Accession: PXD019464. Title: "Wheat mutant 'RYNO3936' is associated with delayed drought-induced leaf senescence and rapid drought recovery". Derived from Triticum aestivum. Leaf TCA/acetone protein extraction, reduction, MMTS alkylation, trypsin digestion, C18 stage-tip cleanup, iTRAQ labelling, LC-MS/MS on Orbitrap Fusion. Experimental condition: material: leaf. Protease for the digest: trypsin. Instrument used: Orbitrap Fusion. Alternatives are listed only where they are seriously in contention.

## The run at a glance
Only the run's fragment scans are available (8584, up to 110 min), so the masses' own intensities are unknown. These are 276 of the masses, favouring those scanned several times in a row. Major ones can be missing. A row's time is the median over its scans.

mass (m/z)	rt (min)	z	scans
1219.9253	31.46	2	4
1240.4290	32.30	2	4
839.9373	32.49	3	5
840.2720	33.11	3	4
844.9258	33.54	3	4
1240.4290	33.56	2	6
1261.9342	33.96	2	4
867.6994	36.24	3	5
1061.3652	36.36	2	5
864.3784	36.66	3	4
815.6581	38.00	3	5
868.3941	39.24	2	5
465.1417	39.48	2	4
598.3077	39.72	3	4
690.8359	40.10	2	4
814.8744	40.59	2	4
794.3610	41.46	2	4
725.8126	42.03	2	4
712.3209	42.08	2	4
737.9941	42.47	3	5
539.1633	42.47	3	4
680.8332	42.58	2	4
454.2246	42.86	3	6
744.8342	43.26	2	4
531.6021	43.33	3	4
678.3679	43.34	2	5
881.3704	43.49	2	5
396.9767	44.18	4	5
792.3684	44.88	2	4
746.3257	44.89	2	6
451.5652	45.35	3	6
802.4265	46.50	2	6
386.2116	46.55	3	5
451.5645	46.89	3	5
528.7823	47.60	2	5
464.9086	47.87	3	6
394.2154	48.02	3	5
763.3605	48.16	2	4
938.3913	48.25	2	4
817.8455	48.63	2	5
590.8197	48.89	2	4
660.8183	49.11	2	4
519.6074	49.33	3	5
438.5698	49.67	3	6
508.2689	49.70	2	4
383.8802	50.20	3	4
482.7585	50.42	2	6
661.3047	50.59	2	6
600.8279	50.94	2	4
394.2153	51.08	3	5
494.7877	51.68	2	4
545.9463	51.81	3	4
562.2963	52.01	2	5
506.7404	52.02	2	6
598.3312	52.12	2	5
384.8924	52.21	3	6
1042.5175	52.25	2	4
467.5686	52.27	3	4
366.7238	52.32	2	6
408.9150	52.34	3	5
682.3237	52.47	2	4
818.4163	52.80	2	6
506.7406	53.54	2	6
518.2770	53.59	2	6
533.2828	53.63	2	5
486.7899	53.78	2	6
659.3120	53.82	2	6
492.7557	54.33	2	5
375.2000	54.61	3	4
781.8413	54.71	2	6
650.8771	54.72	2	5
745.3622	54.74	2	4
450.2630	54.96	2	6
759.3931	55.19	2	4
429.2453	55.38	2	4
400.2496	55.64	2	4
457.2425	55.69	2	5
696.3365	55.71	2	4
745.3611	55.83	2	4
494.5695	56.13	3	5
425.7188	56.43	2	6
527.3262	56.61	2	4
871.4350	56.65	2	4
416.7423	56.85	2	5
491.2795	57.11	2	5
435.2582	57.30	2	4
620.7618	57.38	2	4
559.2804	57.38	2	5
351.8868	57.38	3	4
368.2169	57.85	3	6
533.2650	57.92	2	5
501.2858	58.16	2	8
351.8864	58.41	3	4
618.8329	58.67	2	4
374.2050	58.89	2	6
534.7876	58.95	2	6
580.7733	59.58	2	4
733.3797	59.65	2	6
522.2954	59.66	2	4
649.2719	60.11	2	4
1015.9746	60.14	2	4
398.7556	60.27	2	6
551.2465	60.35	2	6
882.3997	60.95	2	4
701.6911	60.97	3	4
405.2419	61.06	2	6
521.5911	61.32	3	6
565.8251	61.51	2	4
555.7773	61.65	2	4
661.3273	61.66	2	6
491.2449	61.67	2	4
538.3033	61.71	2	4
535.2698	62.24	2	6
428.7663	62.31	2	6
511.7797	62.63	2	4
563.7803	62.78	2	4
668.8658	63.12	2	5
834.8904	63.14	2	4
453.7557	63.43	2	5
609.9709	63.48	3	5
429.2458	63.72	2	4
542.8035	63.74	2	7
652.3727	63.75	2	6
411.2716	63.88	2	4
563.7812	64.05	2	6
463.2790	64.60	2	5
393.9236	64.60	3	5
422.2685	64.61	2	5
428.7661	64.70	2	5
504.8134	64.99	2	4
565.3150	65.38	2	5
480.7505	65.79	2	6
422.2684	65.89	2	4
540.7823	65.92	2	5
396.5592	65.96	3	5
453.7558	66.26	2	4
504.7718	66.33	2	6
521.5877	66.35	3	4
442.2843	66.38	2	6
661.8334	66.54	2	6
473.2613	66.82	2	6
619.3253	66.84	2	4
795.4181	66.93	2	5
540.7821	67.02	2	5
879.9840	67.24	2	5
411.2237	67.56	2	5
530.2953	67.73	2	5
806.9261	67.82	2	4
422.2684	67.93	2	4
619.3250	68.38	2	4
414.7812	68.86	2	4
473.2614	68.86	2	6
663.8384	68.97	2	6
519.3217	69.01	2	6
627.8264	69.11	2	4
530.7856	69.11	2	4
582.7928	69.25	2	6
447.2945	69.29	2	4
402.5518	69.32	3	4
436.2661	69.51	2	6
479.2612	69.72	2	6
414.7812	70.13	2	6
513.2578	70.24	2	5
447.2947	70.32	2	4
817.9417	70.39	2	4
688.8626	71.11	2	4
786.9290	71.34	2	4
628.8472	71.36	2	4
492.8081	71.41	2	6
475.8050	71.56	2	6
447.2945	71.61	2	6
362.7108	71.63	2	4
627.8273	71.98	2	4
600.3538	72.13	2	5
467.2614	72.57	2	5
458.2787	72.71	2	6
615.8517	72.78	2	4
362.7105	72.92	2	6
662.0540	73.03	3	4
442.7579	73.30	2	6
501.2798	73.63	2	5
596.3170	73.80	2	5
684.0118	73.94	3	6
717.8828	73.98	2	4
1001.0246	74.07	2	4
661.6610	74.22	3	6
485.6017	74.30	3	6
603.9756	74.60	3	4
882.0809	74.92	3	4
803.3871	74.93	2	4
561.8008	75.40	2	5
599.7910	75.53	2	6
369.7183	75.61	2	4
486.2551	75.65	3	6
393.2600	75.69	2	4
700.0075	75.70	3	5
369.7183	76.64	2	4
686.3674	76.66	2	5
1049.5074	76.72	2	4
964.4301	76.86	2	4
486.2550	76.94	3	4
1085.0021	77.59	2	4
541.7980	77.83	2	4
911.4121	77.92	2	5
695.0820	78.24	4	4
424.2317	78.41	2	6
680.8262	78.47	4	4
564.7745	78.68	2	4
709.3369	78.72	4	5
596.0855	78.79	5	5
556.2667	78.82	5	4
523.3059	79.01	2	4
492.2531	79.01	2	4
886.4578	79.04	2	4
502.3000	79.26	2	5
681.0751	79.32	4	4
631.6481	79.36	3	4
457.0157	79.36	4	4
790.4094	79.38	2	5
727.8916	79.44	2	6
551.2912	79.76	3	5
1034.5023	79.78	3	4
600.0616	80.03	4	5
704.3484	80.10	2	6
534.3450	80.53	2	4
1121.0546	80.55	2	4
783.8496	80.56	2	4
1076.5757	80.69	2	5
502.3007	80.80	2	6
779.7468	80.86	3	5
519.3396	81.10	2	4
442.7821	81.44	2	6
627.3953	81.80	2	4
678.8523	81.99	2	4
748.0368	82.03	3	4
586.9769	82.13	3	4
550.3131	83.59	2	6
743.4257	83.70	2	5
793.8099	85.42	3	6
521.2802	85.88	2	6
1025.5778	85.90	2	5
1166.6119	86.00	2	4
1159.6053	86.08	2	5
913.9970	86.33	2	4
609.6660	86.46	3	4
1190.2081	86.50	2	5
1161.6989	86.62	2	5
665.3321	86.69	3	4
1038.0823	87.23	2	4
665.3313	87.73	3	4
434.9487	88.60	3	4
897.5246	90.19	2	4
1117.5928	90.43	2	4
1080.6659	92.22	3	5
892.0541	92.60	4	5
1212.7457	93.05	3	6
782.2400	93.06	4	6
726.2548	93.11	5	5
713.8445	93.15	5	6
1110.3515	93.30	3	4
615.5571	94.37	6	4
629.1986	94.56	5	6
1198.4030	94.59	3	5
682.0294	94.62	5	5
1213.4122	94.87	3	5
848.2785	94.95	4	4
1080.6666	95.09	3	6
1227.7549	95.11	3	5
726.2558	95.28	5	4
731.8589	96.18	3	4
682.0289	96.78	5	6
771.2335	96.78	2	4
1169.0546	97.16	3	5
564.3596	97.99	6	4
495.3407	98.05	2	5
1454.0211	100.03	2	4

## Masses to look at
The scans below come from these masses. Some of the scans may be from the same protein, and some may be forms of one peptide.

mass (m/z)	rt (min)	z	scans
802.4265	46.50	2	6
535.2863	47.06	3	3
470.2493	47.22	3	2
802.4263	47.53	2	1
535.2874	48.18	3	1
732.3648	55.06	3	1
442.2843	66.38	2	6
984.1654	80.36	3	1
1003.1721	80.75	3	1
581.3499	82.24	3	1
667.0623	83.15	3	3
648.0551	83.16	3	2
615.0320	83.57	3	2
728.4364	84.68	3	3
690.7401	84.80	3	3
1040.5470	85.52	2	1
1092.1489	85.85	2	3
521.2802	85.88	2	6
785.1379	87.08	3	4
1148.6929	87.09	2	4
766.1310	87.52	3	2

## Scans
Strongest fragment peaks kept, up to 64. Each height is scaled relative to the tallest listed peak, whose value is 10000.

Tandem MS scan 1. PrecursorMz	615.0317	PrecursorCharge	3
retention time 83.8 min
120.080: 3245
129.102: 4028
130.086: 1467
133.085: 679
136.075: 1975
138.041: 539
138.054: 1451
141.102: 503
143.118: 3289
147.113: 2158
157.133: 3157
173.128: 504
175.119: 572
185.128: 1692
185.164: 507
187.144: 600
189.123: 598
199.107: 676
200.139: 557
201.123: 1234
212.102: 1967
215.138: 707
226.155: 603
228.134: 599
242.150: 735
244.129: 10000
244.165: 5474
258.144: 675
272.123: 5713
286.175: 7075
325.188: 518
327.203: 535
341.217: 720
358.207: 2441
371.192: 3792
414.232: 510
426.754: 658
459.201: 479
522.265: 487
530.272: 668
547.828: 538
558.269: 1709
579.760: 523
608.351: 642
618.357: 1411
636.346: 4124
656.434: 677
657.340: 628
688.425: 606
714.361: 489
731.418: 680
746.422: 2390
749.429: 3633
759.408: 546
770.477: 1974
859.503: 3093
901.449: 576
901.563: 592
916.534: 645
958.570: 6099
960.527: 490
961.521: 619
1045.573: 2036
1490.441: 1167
Peaks accounted for: 147.113 y1, 244.165 y2, 656.434 y6, 770.477 y7, 547.828 y10^2+, 215.138 b2, 286.175 b3, 636.346 b7, 749.429 b8, 960.527 b10, 129.102 y1-H2O, 130.086 y1-NH3, 226.155 y2-H2O, 731.418 b8-H2O, 187.144 a2, 608.351 a7, 325.188 int IPN, 327.203 int GGVI, 414.232 int INSV
Ranked matches: {"TIAHGGVIPNINSVLLPK": "99%"}

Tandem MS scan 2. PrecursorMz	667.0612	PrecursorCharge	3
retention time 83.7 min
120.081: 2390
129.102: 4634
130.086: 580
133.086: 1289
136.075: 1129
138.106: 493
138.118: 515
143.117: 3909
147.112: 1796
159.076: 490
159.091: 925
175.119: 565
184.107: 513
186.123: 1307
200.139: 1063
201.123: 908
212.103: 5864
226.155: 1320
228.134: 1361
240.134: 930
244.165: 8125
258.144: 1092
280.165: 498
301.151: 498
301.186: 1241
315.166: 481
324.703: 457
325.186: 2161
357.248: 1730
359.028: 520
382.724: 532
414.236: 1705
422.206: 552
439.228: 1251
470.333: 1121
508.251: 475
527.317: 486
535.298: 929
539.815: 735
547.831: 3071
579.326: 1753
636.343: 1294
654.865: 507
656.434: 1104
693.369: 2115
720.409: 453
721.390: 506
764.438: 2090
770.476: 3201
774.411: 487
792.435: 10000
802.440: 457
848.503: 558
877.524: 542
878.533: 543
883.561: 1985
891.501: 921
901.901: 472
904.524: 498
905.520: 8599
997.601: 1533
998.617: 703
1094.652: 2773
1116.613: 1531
Against scan 1, this peptide measures about 156.09 Da heavier. Recurring here: that scan's y1, y2, y6, y7 and y10^2+. Shifted by that mass: that scan's b7 to 792.435 (b9 here), b8 to 905.520 (b10 here), b10 to 1116.613 (b12 here).
Peaks accounted for: 147.112 y1, 244.165 y2, 357.248 y3, 470.333 y4, 656.434 y6, 770.476 y7, 883.561 y8, 997.601 y9, 1094.652 y10, 547.831 y10^2+, 258.144 b3, 579.326 b6, 636.343 b7, 693.369 b8, 792.435 b9, 905.520 b10, 1116.613 b12, 130.086 y1-NH3, 226.155 y2-H2O, 240.134 b3-H2O, 129.102 a2, 764.438 a9, 877.524 a10, 184.107 int PN-CO, 200.139 int NI-CO, 201.123 int VT, 212.103 int PN, 228.134 int NI, 301.151 int NSV, 315.166 int INS, 325.186 int IPN, 414.236 int INSV, 439.228 int PNIN, 878.533 a10 isotope
Ranked matches: {"GVTIAHGGVIPNINSVLLPK": "99%"}

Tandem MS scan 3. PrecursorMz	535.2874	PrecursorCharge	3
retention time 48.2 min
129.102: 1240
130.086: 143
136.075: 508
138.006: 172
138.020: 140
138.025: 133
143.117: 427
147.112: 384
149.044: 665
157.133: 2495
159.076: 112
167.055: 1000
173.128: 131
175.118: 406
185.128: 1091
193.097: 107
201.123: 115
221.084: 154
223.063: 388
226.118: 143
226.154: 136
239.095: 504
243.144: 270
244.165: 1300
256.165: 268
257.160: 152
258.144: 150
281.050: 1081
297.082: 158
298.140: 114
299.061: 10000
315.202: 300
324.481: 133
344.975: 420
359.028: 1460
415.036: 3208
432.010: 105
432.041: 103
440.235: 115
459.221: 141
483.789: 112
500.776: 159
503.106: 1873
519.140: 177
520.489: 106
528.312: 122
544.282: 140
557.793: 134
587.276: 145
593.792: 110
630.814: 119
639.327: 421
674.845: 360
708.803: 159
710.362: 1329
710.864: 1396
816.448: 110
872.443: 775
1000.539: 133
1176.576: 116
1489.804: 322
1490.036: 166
Peaks accounted for: 147.112 y1, 244.165 y2, 315.202 y3, 528.312 y6, 872.443 y10, 1000.539 y11, 500.776 y11^2+, 557.793 y12^2+, 639.327 y13^2+, 674.845 y14^2+, 710.362 y15^2+, 185.128 b2, 256.165 b3, 129.102 y1-H2O, 130.086 y1-NH3, 226.154 y2-H2O, 630.814 y13-NH3^2+, 587.276 b6-NH3, 157.133 a2, 136.075 immonium Y, 710.864 y15^2+ isotope
Ranked matches: {"AIAAYNKGESAAAAAPK": "99%"}

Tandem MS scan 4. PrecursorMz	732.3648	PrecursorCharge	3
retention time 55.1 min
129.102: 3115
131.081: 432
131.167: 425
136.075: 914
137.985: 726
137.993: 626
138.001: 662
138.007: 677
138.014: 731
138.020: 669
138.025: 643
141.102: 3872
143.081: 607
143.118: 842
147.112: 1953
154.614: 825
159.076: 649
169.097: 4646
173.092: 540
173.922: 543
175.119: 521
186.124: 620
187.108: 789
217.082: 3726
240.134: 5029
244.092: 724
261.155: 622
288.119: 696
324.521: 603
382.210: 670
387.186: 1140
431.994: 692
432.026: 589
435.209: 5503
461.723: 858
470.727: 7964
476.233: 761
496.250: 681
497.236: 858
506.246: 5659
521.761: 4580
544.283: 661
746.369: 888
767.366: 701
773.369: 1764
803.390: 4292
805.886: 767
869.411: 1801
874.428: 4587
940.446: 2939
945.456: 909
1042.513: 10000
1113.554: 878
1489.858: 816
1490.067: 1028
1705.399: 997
Peaks accounted for: 147.112 y1, 476.233 y4, 746.369 y8, 803.390 y9, 874.428 y10, 945.456 y11, 1042.513 y12, 521.761 y12^2+, 1113.554 y13, 187.108 b2, 869.411 b12, 940.446 b13, 129.102 y1-H2O, 387.186 y3-H2O, 169.097 b2-H2O, 240.134 int APA, 382.210 int PAAAA
Ranked matches: {"SVGSGGGGAPAAAAAAPAAGGAAAAEEK": "90%"}

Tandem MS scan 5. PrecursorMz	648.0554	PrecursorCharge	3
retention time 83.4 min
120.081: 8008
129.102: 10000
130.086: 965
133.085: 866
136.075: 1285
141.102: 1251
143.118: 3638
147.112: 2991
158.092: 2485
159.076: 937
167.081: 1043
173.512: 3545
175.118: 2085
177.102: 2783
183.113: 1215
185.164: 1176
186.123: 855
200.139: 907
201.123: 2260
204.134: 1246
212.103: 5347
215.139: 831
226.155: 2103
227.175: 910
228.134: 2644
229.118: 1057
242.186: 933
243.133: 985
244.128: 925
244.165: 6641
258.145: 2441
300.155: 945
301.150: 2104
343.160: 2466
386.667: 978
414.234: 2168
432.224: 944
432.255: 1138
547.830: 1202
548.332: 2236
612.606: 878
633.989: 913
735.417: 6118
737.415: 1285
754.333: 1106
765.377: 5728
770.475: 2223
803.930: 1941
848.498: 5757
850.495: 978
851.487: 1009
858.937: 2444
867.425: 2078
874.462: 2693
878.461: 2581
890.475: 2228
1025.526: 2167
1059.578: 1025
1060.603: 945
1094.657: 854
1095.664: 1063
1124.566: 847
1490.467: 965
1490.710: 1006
Against scan 2, the neutral mass is about 57.02 Da lighter. Recurring here: that scan's y1, y2, y7, y10 and y10^2+. Shifted by that mass: scan 2's b3 to 201.123 (b2 here), b9 to 735.417 (b8 here), b10 to 848.498 (b9 here).
Peaks accounted for: 147.112 y1, 244.165 y2, 770.475 y7, 1094.657 y10, 547.830 y10^2+, 201.123 b2, 735.417 b8, 848.498 b9, 129.102 y1-H2O, 130.086 y1-NH3, 226.155 y2-H2O, 183.113 b2-H2O, 301.150 int NSV, 414.234 int INSV, 1095.664 y10 isotope
Ranked matches: {"VTIAHGGVIPNINSVLLPK": "90%"}

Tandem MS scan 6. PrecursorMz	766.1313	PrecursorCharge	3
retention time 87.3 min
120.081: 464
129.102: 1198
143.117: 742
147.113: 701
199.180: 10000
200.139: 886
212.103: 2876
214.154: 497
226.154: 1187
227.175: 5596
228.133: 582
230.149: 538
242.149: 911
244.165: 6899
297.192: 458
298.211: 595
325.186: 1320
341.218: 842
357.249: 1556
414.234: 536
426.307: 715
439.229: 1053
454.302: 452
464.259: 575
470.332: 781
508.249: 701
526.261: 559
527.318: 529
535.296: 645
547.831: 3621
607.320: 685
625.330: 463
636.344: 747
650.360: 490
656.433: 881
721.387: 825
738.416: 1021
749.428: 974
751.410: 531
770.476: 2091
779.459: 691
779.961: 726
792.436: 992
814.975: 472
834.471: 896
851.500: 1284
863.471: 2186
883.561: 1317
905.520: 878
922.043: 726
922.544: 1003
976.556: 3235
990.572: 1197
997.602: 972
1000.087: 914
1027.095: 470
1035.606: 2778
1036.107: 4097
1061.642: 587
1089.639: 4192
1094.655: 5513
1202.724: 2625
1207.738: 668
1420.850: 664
Against scan 2, the neutral mass is about 297.21 Da heavier. Shared peaks include that scan's y3, y4, y6, y7, y8, y9, y10 and y10^2+. Shifted by that mass: that scan's b8 to 990.572 (b11 here), b9 to 1089.639 (b12 here), b10 to 1202.724 (b13 here).
Peaks accounted for: 147.113 y1, 244.165 y2, 357.249 y3, 470.332 y4, 656.433 y6, 770.476 y7, 883.561 y8, 997.602 y9, 1094.655 y10, 547.831 y10^2+, 1207.738 y11, 1420.850 y14, 779.459 y15^2+, 814.975 y16^2+, 922.043 y18^2+, 1000.087 y20^2+, 1035.606 y21^2+, 227.175 b2, 298.211 b3, 454.302 b5, 990.572 b11, 1089.639 b12, 1202.724 b13, 129.102 y1-H2O, 226.154 y2-H2O, 905.520 b19-NH3^2+, 199.180 a2, 426.307 a5, 1061.642 a12, 200.139 int NI-CO, 212.103 int PN, 228.133 int NI, 242.149 int LAG, 325.186 int IPN, 341.218 int LAGV, 414.234 int INSV, 439.229 int PNIN, 526.261 int PNINS, 625.330 int PNINSV, 779.961 y15^2+ isotope, 922.544 y18^2+ isotope, 1036.107 y21^2+ isotope
Ranked matches: {"LLAGVTIAHGGVIPNINSVLLPK": "99%"}

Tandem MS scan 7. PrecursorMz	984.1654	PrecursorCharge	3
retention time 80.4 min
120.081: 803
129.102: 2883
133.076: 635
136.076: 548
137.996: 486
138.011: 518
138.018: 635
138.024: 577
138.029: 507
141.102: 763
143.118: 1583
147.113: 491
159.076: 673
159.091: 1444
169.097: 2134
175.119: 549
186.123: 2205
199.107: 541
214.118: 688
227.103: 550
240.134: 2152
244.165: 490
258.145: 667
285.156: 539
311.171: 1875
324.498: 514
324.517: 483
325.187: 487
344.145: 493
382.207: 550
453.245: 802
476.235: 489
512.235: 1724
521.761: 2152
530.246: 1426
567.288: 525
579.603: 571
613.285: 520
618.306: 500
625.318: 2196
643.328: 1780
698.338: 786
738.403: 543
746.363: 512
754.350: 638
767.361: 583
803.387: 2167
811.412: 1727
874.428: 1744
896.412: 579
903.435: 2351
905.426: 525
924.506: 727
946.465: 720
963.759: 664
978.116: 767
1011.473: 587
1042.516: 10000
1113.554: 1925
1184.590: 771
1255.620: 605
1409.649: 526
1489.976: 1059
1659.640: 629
Relative to scan 4, the neutral mass is about 755.40 Da heavier. Recurring here: that scan's y1, y4, y8, y9, y10, y12, y12^2+ and y13.
Peaks accounted for: 147.113 y1, 476.235 y4, 618.306 y6, 746.363 y8, 803.387 y9, 874.428 y10, 1042.516 y12, 521.761 y12^2+, 1113.554 y13, 1184.590 y14, 1255.620 y15, 530.246 b5, 643.328 b6, 129.102 y1-H2O, 258.145 y2-H2O, 169.097 b2-H2O, 512.235 b5-H2O, 625.318 b6-H2O, 738.403 b7-H2O, 924.506 b9-H2O, 214.118 int AAA, 240.134 int APA, 285.156 int AAAA, 311.171 int APAA, 344.145 int DDL, 382.207 int PAAAA, 453.245 int PAAAAA
Ranked matches: {"SVDDLILSVGSGGGGAPAAAAAAPAAGGAAAAEEK": "90%"}

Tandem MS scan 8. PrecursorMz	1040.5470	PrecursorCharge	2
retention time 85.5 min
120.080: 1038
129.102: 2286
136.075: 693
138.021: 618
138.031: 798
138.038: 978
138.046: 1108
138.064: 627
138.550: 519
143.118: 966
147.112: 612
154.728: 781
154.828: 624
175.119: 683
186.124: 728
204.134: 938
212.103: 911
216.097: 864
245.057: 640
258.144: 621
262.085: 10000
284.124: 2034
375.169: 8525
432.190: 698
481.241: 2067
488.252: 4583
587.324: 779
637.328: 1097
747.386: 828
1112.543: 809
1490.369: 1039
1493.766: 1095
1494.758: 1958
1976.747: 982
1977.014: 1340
Peaks accounted for: 147.112 y1, 204.134 y2, 481.241 y4, 637.328 y6, 1493.766 y14, 747.386 y14^2+, 262.085 b2, 375.169 b3, 488.252 b4, 587.324 b5, 129.102 y1-H2O, 186.124 y2-H2O, 245.057 b2-NH3, 1112.543 b10-H2O, 258.144 int IGS, 136.075 immonium Y, 1494.758 y14 isotope
Ranked matches: {"NM[Oxidation]IIVPEM[Oxidation]IGSLIGVYNGK": "90%"}

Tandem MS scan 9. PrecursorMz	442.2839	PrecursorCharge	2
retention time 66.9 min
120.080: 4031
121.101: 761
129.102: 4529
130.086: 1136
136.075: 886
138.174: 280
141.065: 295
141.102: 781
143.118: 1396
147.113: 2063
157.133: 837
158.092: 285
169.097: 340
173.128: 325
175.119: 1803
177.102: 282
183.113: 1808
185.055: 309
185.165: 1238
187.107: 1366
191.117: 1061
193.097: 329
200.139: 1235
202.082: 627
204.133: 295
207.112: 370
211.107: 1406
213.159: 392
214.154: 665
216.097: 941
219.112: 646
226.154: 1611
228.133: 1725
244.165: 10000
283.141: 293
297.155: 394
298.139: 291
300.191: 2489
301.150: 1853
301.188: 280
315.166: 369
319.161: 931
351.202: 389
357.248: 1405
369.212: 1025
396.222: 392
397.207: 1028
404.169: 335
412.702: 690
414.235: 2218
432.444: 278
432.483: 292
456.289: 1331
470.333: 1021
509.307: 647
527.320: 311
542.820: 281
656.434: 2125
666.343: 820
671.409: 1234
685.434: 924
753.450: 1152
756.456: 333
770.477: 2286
Against scan 1, the neutral mass is about 959.52 Da lighter. Shared peaks include that scan's y1, y2, y6 and y7.
Peaks accounted for: 147.113 y1, 244.165 y2, 357.248 y3, 470.333 y4, 656.434 y6, 770.477 y7, 228.133 b2, 315.166 b3, 414.235 b4, 527.320 b5, 129.102 y1-H2O, 130.086 y1-NH3, 226.154 y2-H2O, 753.450 y7-NH3, 211.107 b2-NH3, 297.155 b3-H2O, 298.139 b3-NH3, 396.222 b4-H2O, 397.207 b4-NH3, 509.307 b5-H2O, 200.139 a2, 169.097 int SV-H2O, 185.165 int VL-CO, 187.107 int SV, 202.082 int NS, 213.159 int VL, 283.141 int NSV-H2O, 300.191 int SVL, 301.150 int NSV
Ranked matches: {"INSVLLPK": "99%"}

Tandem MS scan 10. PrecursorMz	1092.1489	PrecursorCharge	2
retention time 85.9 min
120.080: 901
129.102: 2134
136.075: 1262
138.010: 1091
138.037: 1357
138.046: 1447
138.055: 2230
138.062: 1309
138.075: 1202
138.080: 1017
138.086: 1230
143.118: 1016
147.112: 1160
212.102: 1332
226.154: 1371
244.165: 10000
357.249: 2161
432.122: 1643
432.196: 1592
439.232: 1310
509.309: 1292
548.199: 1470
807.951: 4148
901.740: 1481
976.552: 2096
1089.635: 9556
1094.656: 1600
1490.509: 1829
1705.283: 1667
Against scan 6, the neutral mass is about 113.09 Da lighter. Shared peaks include scan 6's y1, y2, y3 and y10. Moved by the same mass: scan 6's b12 to 976.552 (b11 here), b13 to 1089.635 (b12 here).
Peaks accounted for: 147.112 y1, 244.165 y2, 357.249 y3, 1094.656 y10, 976.552 b11, 1089.635 b12, 807.951 b17^2+, 129.102 y1-H2O, 226.154 y2-H2O, 212.102 int PN, 439.232 int PNIN
Ranked matches: {"LAGVTIAHGGVIPNINSVLLPK": "90%"}

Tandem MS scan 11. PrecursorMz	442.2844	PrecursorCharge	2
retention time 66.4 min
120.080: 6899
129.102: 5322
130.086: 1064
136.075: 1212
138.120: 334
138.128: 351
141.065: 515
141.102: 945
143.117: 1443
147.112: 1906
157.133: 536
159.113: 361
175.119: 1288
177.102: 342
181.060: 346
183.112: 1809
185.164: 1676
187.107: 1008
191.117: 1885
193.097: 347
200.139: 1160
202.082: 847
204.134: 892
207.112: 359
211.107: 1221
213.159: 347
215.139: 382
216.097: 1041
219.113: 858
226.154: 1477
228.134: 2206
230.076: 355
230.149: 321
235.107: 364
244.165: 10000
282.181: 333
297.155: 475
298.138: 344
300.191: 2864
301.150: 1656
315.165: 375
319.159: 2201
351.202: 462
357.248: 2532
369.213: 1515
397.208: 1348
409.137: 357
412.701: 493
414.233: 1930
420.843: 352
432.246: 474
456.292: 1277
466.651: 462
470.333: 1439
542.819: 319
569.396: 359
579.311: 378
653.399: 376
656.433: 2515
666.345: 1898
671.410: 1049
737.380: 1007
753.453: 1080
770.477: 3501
The same precursor as scan 9. Recurring here: that scan's b3, b4, y1, y2, y3, y4, y6 and y7.
Peaks accounted for: 147.112 y1, 244.165 y2, 357.248 y3, 470.333 y4, 569.396 y5, 656.433 y6, 770.477 y7, 228.134 b2, 315.165 b3, 414.233 b4, 129.102 y1-H2O, 130.086 y1-NH3, 226.154 y2-H2O, 753.453 y7-NH3, 211.107 b2-NH3, 297.155 b3-H2O, 298.138 b3-NH3, 397.208 b4-NH3, 200.139 a2, 282.181 int SVL-H2O, 300.191 int SVL, 301.150 int NSV
Ranked matches: {"INSVLLPK": "99%"}

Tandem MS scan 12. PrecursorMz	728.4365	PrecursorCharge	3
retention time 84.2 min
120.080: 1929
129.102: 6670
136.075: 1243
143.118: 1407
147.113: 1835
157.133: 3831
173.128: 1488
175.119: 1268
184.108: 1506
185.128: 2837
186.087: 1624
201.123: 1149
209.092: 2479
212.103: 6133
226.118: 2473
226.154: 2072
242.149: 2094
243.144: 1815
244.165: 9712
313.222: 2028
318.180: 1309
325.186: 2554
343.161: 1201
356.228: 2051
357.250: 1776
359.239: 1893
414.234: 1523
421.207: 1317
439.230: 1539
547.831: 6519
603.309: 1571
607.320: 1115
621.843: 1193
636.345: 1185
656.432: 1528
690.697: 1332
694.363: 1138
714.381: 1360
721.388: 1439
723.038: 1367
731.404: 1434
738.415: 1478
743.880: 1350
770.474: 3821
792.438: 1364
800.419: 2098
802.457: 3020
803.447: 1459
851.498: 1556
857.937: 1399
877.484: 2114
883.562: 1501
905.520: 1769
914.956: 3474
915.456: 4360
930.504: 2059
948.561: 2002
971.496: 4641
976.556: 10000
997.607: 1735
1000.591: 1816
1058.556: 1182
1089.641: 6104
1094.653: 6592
Same neutral mass as scan 10, in a different charge state, but 2 min earlier. Shared peaks include scan 10's b11, b12, y1, y2, y3 and y10.
Peaks accounted for: 147.113 y1, 244.165 y2, 357.250 y3, 656.432 y6, 770.474 y7, 883.562 y8, 997.607 y9, 1094.653 y10, 547.831 y10^2+, 185.128 b2, 242.149 b3, 877.484 b10, 976.556 b11, 1089.641 b12, 129.102 y1-H2O, 226.154 y2-H2O, 802.457 b9-H2O, 905.520 b19-NH3^2+, 157.133 a2, 948.561 a11, 173.128 int VT-CO, 184.108 int PN-CO, 201.123 int VT, 212.103 int PN, 325.186 int IPN, 414.234 int INSV, 439.230 int PNIN
Ranked matches: {"LAGVTIAHGGVIPNINSVLLPK": "99%"}

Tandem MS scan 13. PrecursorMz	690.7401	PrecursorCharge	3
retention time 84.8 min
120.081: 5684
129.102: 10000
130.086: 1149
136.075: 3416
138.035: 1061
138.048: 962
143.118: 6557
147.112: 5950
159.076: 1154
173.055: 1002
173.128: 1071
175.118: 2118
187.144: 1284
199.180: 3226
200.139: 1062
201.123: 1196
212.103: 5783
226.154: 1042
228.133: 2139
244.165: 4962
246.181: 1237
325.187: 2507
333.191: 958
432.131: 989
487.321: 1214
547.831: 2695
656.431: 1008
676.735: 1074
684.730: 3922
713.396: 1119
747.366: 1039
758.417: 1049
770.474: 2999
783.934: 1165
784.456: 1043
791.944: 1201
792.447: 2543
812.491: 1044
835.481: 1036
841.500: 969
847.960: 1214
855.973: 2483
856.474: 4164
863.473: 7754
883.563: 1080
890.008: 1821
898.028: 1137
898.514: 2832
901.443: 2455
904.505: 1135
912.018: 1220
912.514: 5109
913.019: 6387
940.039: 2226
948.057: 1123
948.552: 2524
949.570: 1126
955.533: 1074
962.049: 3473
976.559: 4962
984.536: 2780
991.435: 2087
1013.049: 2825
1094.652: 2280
Against scan 2, the neutral mass is about 71.04 Da heavier. Recurring here: that scan's y1, y2, y6, y7, y8, y10 and y10^2+. Shifted by that mass: scan 2's b9 to 863.473 (b10 here), b10 to 976.559 (b11 here).
Peaks accounted for: 147.112 y1, 244.165 y2, 656.431 y6, 770.474 y7, 883.563 y8, 1094.652 y10, 547.831 y10^2+, 228.133 b3, 863.473 b10, 976.559 b11, 129.102 y1-H2O, 130.086 y1-NH3, 226.154 y2-H2O, 200.139 a3, 835.481 a10, 684.730 prec-H2O^3+, 325.187 int IPN
Ranked matches: {"AGVTIAHGGVIPNINSVLLPK": "90%"}

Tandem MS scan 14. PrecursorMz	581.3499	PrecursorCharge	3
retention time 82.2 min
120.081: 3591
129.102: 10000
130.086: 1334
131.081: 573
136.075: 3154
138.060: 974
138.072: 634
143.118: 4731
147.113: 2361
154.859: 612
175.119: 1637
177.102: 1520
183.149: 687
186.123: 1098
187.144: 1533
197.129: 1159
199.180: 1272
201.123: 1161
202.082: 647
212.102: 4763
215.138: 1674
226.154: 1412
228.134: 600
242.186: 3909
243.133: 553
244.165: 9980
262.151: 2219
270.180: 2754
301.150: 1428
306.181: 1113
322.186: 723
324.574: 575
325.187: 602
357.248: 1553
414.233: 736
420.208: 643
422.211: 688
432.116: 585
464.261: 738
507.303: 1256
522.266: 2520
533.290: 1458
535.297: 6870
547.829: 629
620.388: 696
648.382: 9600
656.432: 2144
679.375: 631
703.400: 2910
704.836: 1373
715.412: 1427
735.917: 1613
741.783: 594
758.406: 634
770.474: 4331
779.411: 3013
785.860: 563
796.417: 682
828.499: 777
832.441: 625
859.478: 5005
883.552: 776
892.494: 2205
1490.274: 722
Compared with scan 1, this peptide measures about 101.05 Da lighter. Recurring here: scan 1's y1, y2, y6, y7 and y10^2+. Moved by the same mass: scan 1's b7 to 535.297 (b6 here), b8 to 648.382 (b7 here), b10 to 859.478 (b9 here).
Peaks accounted for: 147.113 y1, 244.165 y2, 357.248 y3, 656.432 y6, 770.474 y7, 883.552 y8, 547.829 y10^2+, 322.186 b3, 535.297 b6, 648.382 b7, 859.478 b9, 129.102 y1-H2O, 130.086 y1-NH3, 226.154 y2-H2O, 507.303 a6, 620.388 a7, 270.180 int GVI, 301.150 int NSV, 325.187 int IPN, 414.233 int INSV
Ranked matches: {"IAHGGVIPNINSVLLPK": "99%"}

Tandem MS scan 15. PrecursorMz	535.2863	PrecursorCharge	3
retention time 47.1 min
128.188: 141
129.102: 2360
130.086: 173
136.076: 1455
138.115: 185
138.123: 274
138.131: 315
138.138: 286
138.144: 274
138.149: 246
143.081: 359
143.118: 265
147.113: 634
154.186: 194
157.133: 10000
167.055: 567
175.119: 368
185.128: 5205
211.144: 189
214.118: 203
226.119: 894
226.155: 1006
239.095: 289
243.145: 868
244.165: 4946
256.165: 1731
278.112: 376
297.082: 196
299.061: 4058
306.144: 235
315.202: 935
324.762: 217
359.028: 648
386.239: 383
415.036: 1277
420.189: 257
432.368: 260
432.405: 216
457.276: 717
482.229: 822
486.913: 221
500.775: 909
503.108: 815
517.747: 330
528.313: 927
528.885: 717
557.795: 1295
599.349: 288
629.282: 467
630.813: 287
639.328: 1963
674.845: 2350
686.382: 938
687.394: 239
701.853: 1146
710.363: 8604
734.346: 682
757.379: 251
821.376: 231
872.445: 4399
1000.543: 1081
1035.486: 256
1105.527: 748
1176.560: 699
The same precursor as scan 3. Recurring here: that scan's y6, y10, y11, y11^2+, y12^2+, y13^2+, y14^2+ and y15^2+.
Peaks accounted for: 147.113 y1, 244.165 y2, 315.202 y3, 386.239 y4, 457.276 y5, 528.313 y6, 599.349 y7, 686.382 y8, 872.445 y10, 1000.543 y11, 500.775 y11^2+, 557.795 y12^2+, 639.328 y13^2+, 674.845 y14^2+, 710.363 y15^2+, 185.128 b2, 256.165 b3, 129.102 y1-H2O, 130.086 y1-NH3, 226.155 y2-H2O, 630.813 y13-NH3^2+, 701.853 y15-NH3^2+, 157.133 a2, 143.081 int AA, 214.118 int AAA, 243.145 int NK, 278.112 int YN, 306.144 int AAY, 420.189 int AAYN, 136.076 immonium Y
Ranked matches: {"AIAAYNKGESAAAAAPK": "99%"}

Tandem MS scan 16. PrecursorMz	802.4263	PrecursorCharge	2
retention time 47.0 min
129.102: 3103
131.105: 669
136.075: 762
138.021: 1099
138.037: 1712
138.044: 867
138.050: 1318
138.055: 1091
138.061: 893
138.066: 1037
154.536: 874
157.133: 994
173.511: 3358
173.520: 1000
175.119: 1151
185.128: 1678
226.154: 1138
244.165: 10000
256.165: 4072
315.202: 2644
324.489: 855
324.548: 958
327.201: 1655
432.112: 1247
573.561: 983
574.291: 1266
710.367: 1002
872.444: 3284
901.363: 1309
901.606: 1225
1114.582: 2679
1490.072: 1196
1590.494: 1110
Same neutral mass as scan 15, in a different charge state and at about the same time. Shared peaks include scan 15's b2, b3, y2, y3, y10 and y15^2+.
Peaks accounted for: 244.165 y2, 315.202 y3, 872.444 y10, 1114.582 y12, 710.367 y15^2+, 185.128 b2, 256.165 b3, 327.201 b4, 574.291 b12^2+, 129.102 y1-H2O, 226.154 y2-H2O, 157.133 a2, 136.075 immonium Y
Ranked matches: {"AIAAYNKGESAAAAAPK": "99%"}

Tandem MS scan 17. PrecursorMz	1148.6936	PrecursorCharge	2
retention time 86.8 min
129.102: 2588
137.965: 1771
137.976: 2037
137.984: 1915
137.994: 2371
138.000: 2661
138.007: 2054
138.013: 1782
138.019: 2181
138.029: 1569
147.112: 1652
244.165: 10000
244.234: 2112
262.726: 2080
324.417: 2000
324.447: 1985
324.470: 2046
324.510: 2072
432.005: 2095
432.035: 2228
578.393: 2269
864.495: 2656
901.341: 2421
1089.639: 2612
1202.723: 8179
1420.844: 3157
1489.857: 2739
Same neutral mass as scan 6, at another charge and at about the same time. The peaks in common include scan 6's b12, b13, y1, y2 and y14.
Peaks accounted for: 147.112 y1, 244.165 y2, 1420.844 y14, 1089.639 b12, 1202.723 b13, 864.495 b18^2+, 129.102 y1-H2O
Ranked matches: {"LLAGVTIAHGGVIPNINSVLLPK": "90%"}

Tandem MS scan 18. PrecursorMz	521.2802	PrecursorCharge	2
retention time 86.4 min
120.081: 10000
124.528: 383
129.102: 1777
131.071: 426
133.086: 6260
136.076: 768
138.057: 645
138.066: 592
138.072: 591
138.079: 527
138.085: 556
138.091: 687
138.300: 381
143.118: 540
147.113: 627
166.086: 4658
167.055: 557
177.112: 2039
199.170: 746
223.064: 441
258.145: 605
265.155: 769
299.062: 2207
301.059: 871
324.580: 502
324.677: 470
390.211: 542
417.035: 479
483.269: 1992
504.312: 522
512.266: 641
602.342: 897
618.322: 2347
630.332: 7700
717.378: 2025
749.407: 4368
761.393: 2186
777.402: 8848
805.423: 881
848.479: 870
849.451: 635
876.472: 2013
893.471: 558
Peaks accounted for: 166.086 y1, 265.155 y2, 483.269 b5, 630.332 b6, 777.402 b7, 876.472 b8, 602.342 a6, 749.407 a7, 848.479 a8, 120.081 immonium F
Ranked matches: {"RAPSAFFVF": "90%"}

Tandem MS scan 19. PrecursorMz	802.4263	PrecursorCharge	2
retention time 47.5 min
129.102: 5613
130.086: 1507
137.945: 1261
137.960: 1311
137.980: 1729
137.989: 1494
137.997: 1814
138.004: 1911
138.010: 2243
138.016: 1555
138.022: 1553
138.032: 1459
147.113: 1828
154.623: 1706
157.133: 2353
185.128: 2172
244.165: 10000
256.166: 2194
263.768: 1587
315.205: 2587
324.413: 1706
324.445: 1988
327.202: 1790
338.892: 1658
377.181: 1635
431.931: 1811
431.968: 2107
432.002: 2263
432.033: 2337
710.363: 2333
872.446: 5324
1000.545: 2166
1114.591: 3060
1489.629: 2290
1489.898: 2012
Same precursor as scan 16. The peaks in common include scan 16's b2, b3, b4, y2, y3, y10, y12 and y15^2+.
Peaks accounted for: 147.113 y1, 244.165 y2, 315.205 y3, 872.446 y10, 1000.545 y11, 1114.591 y12, 710.363 y15^2+, 185.128 b2, 256.166 b3, 327.202 b4, 129.102 y1-H2O, 130.086 y1-NH3, 157.133 a2
Ranked matches: {"AIAAYNKGESAAAAAPK": "99%"}

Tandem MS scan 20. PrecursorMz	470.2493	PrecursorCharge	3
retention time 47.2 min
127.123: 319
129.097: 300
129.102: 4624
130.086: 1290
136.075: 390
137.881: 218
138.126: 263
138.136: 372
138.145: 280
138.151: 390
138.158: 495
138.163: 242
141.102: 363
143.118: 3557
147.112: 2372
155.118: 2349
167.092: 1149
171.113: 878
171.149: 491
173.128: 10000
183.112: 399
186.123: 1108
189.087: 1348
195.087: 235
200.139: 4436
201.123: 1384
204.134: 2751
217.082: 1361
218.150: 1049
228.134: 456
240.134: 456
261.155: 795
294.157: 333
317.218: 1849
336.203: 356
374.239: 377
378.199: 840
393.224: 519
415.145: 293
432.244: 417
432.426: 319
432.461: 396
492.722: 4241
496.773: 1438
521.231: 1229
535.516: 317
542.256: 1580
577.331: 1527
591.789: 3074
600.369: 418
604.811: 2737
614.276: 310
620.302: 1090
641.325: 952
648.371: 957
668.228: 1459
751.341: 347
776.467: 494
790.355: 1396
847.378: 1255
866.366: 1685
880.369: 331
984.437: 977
Peaks accounted for: 147.112 y1, 218.150 y2, 317.218 y3, 577.331 y5, 648.371 y6, 776.467 y7, 496.773 y9^2+, 604.811 y11^2+, 201.123 b2, 129.102 y1-H2O, 130.086 y1-NH3, 200.139 y2-H2O, 183.112 b2-H2O, 173.128 a2, 136.075 immonium Y
Ranked matches: {"SLSESEKAPYVAK": "99%"}

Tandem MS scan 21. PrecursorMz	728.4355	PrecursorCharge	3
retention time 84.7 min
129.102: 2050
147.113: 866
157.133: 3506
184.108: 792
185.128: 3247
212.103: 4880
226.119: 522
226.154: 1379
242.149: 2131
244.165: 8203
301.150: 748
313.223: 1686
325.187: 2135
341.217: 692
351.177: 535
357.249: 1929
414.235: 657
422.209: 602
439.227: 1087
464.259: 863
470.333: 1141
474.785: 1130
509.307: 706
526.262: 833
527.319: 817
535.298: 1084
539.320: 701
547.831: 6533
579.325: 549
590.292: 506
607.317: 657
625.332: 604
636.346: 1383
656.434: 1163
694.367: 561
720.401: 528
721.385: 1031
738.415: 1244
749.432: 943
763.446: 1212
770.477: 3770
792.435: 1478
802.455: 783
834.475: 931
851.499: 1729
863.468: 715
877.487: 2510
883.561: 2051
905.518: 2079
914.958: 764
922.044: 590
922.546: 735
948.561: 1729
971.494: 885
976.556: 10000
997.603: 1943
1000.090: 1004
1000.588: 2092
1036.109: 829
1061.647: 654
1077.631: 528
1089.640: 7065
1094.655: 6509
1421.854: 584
Same neutral mass as scan 10, at another charge. The peaks in common include scan 10's b11, b12, y1, y2, y3 and y10.
Peaks accounted for: 147.113 y1, 244.165 y2, 357.249 y3, 470.333 y4, 656.434 y6, 770.477 y7, 883.561 y8, 997.603 y9, 1094.655 y10, 547.831 y10^2+, 922.044 y18^2+, 1000.090 y20^2+, 185.128 b2, 242.149 b3, 341.217 b4, 763.446 b8, 877.487 b10, 976.556 b11, 1089.640 b12, 129.102 y1-H2O, 226.154 y2-H2O, 1077.631 y10-NH3, 539.320 y10-NH3^2+, 802.455 b9-H2O, 905.518 b19-NH3^2+, 157.133 a2, 313.223 a4, 948.561 a11, 1061.647 a12, 184.108 int PN-CO, 212.103 int PN, 301.150 int NSV, 325.187 int IPN, 351.177 int HGGV, 414.235 int INSV, 439.227 int PNIN, 526.262 int PNINS, 625.332 int PNINSV, 922.546 y18^2+ isotope, 1000.588 y20^2+ isotope
Ranked matches: {"LAGVTIAHGGVIPNINSVLLPK": "99%"}

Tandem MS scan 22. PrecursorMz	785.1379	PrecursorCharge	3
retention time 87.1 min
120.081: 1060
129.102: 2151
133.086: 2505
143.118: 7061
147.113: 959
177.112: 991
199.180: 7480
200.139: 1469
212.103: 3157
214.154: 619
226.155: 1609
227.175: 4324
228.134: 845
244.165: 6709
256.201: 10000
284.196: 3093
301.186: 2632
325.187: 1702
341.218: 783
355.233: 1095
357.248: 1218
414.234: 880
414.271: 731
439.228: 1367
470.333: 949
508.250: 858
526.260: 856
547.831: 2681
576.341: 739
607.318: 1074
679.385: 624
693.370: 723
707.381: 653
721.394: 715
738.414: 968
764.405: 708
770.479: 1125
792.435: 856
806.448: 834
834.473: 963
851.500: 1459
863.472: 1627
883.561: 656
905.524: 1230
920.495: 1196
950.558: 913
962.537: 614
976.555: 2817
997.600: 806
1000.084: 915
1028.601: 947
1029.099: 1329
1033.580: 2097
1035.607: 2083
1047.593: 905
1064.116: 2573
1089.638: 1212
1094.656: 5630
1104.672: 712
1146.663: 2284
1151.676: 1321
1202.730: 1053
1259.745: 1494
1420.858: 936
Relative to scan 17, the neutral mass is about 57.02 Da heavier. Shared peaks include that scan's y1, y2 and y14. Shifted by that mass: scan 17's b12 to 1146.663, b13 to 1259.745.
Peaks accounted for: 147.113 y1, 244.165 y2, 357.248 y3, 470.333 y4, 770.479 y7, 883.561 y8, 997.600 y9, 1094.656 y10, 547.831 y10^2+, 1420.858 y14, 950.558 y18^2+, 1000.084 y19^2+, 1028.601 y20^2+, 1064.116 y21^2+, 227.175 b2, 355.233 b4, 1047.593 b11, 1146.663 b12, 1259.745 b13, 129.102 y1-H2O, 226.155 y2-H2O, 199.180 a2, 228.134 int AGV, 325.187 int IPN, 341.218 int LAGV, 414.234 int INSV, 439.228 int PNIN, 526.260 int PNINS, 1029.099 y20^2+ isotope
Ranked matches: {"LLAGVTIAH[Carbamidomethyl]GGVIPNINSVLLPK": "70%"}

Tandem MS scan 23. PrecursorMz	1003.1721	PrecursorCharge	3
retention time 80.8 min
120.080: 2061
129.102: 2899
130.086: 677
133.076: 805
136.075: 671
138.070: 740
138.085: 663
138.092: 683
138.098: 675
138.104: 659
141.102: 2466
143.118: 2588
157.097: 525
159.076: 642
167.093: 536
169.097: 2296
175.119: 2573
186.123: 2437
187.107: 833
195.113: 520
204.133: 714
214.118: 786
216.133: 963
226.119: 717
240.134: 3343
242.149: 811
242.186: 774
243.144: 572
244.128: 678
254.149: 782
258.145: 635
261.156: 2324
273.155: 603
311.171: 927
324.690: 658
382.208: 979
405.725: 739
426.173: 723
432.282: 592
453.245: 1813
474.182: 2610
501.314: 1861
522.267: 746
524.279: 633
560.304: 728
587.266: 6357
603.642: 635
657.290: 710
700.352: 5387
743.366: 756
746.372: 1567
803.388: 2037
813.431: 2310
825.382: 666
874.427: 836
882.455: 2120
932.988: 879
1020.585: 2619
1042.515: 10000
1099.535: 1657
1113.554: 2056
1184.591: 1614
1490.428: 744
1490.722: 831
Peaks accounted for: 746.372 y8, 803.388 y9, 874.427 y10, 1042.515 y12, 1113.554 y13, 1184.591 y14, 244.128 b2, 474.182 b4, 587.266 b5, 700.352 b6, 813.431 b7, 129.102 y1-H2O, 130.086 y1-NH3, 258.145 y2-H2O, 226.119 b2-H2O, 882.455 b8-H2O, 216.133 a2, 141.102 int AP-CO, 157.097 int VG, 169.097 int AP, 187.107 int SV, 214.118 int AAA, 240.134 int APA, 311.171 int APAA, 382.208 int PAAAA, 453.245 int PAAAAA
Ranked matches: {"[Carbamidomethyl]-SVDDLILSVGSGGGGAPAAAAAAPAAGGAAAAEEK": "40%"}

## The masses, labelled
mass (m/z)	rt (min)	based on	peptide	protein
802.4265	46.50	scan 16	AIAAYNKGESAAAAAPK	HMG1/2-like protein (P40621)
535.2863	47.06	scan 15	AIAAYNKGESAAAAAPK	HMG1/2-like protein (P40621)
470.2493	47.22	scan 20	SLSESEKAPYVAK	HMG1/2-like protein (P40621)
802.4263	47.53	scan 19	AIAAYNKGESAAAAAPK	HMG1/2-like protein (P40621)
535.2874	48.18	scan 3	AIAAYNKGESAAAAAPK	HMG1/2-like protein (P40621)
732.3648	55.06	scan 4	SVGSGGGGAPAAAAAAPAAGGAAAAEEK	60S acidic ribosomal protein P1 (A0A3B6RH62)
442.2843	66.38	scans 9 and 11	INSVLLPK	H2A-9 (or a close relative)
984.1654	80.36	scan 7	SVDDLILSVGSGGGGAPAAAAAAPAAGGAAAAEEK	60S acidic ribosomal protein P1 (A0A3B6RH62)
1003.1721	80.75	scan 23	[Carbamidomethyl]-SVDDLILSVGSGGGGAPAAAAAAPAAGGAAAAEEK (only a guess)	60S acidic ribosomal protein P1 (A0A3B6RH62), if the peptide is right
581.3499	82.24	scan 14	IAHGGVIPNINSVLLPK	H2A-9 (or a close relative)
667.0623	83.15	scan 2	GVTIAHGGVIPNINSVLLPK	H2A-9 (or a close relative)
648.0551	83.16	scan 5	VTIAHGGVIPNINSVLLPK	H2A-9 (or a close relative)
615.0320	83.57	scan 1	TIAHGGVIPNINSVLLPK	H2A-9 (or a close relative)
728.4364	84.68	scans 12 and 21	LAGVTIAHGGVIPNINSVLLPK	H2A-9 (or a close relative)
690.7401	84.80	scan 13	AGVTIAHGGVIPNINSVLLPK	H2A-9 (or a close relative)
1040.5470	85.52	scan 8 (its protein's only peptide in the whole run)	NM[Oxidation]IIVPEM[Oxidation]IGSLIGVYNGK	Uncharacterized protein (W5ASA4) (rests on one peptide)
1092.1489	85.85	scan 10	LAGVTIAHGGVIPNINSVLLPK	H2A-9 (or a close relative)
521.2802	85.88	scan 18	RAPSAFFVF	HMG1/2-like protein (P40621)
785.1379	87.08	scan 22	LLAGVTIAH[Carbamidomethyl]GGVIPNINSVLLPK (uncertain)	H2A-9 (or a close relative), if the peptide is right
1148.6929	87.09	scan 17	LLAGVTIAHGGVIPNINSVLLPK	H2A-9 (or a close relative)
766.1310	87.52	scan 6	LLAGVTIAHGGVIPNINSVLLPK	H2A-9 (or a close relative)

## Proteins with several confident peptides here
- Scans 1, 2, 5, 6, 9, 10, 11, 12, 13, 14, 17 and 21: 8 peptides of Histone H2A.1 (H2A-9, P02275). These scans cover residues 94-116 of its 146 residues. Each could also come from a close relative. Scan 22 may belong here too.
- Scans 3, 15, 16, 18, 19 and 20: 3 peptides of HMG1/2-like protein (P40621). These scans cover residues 44-52, 83-95 and 106-122 of its 161 residues.
- Scans 4 and 7: 2 peptides of 60S acidic ribosomal protein P1 (CFC21_098223, A0A3B6RH62). These scans cover residues 54-88 of its 110 residues. Scan 23 may belong here too.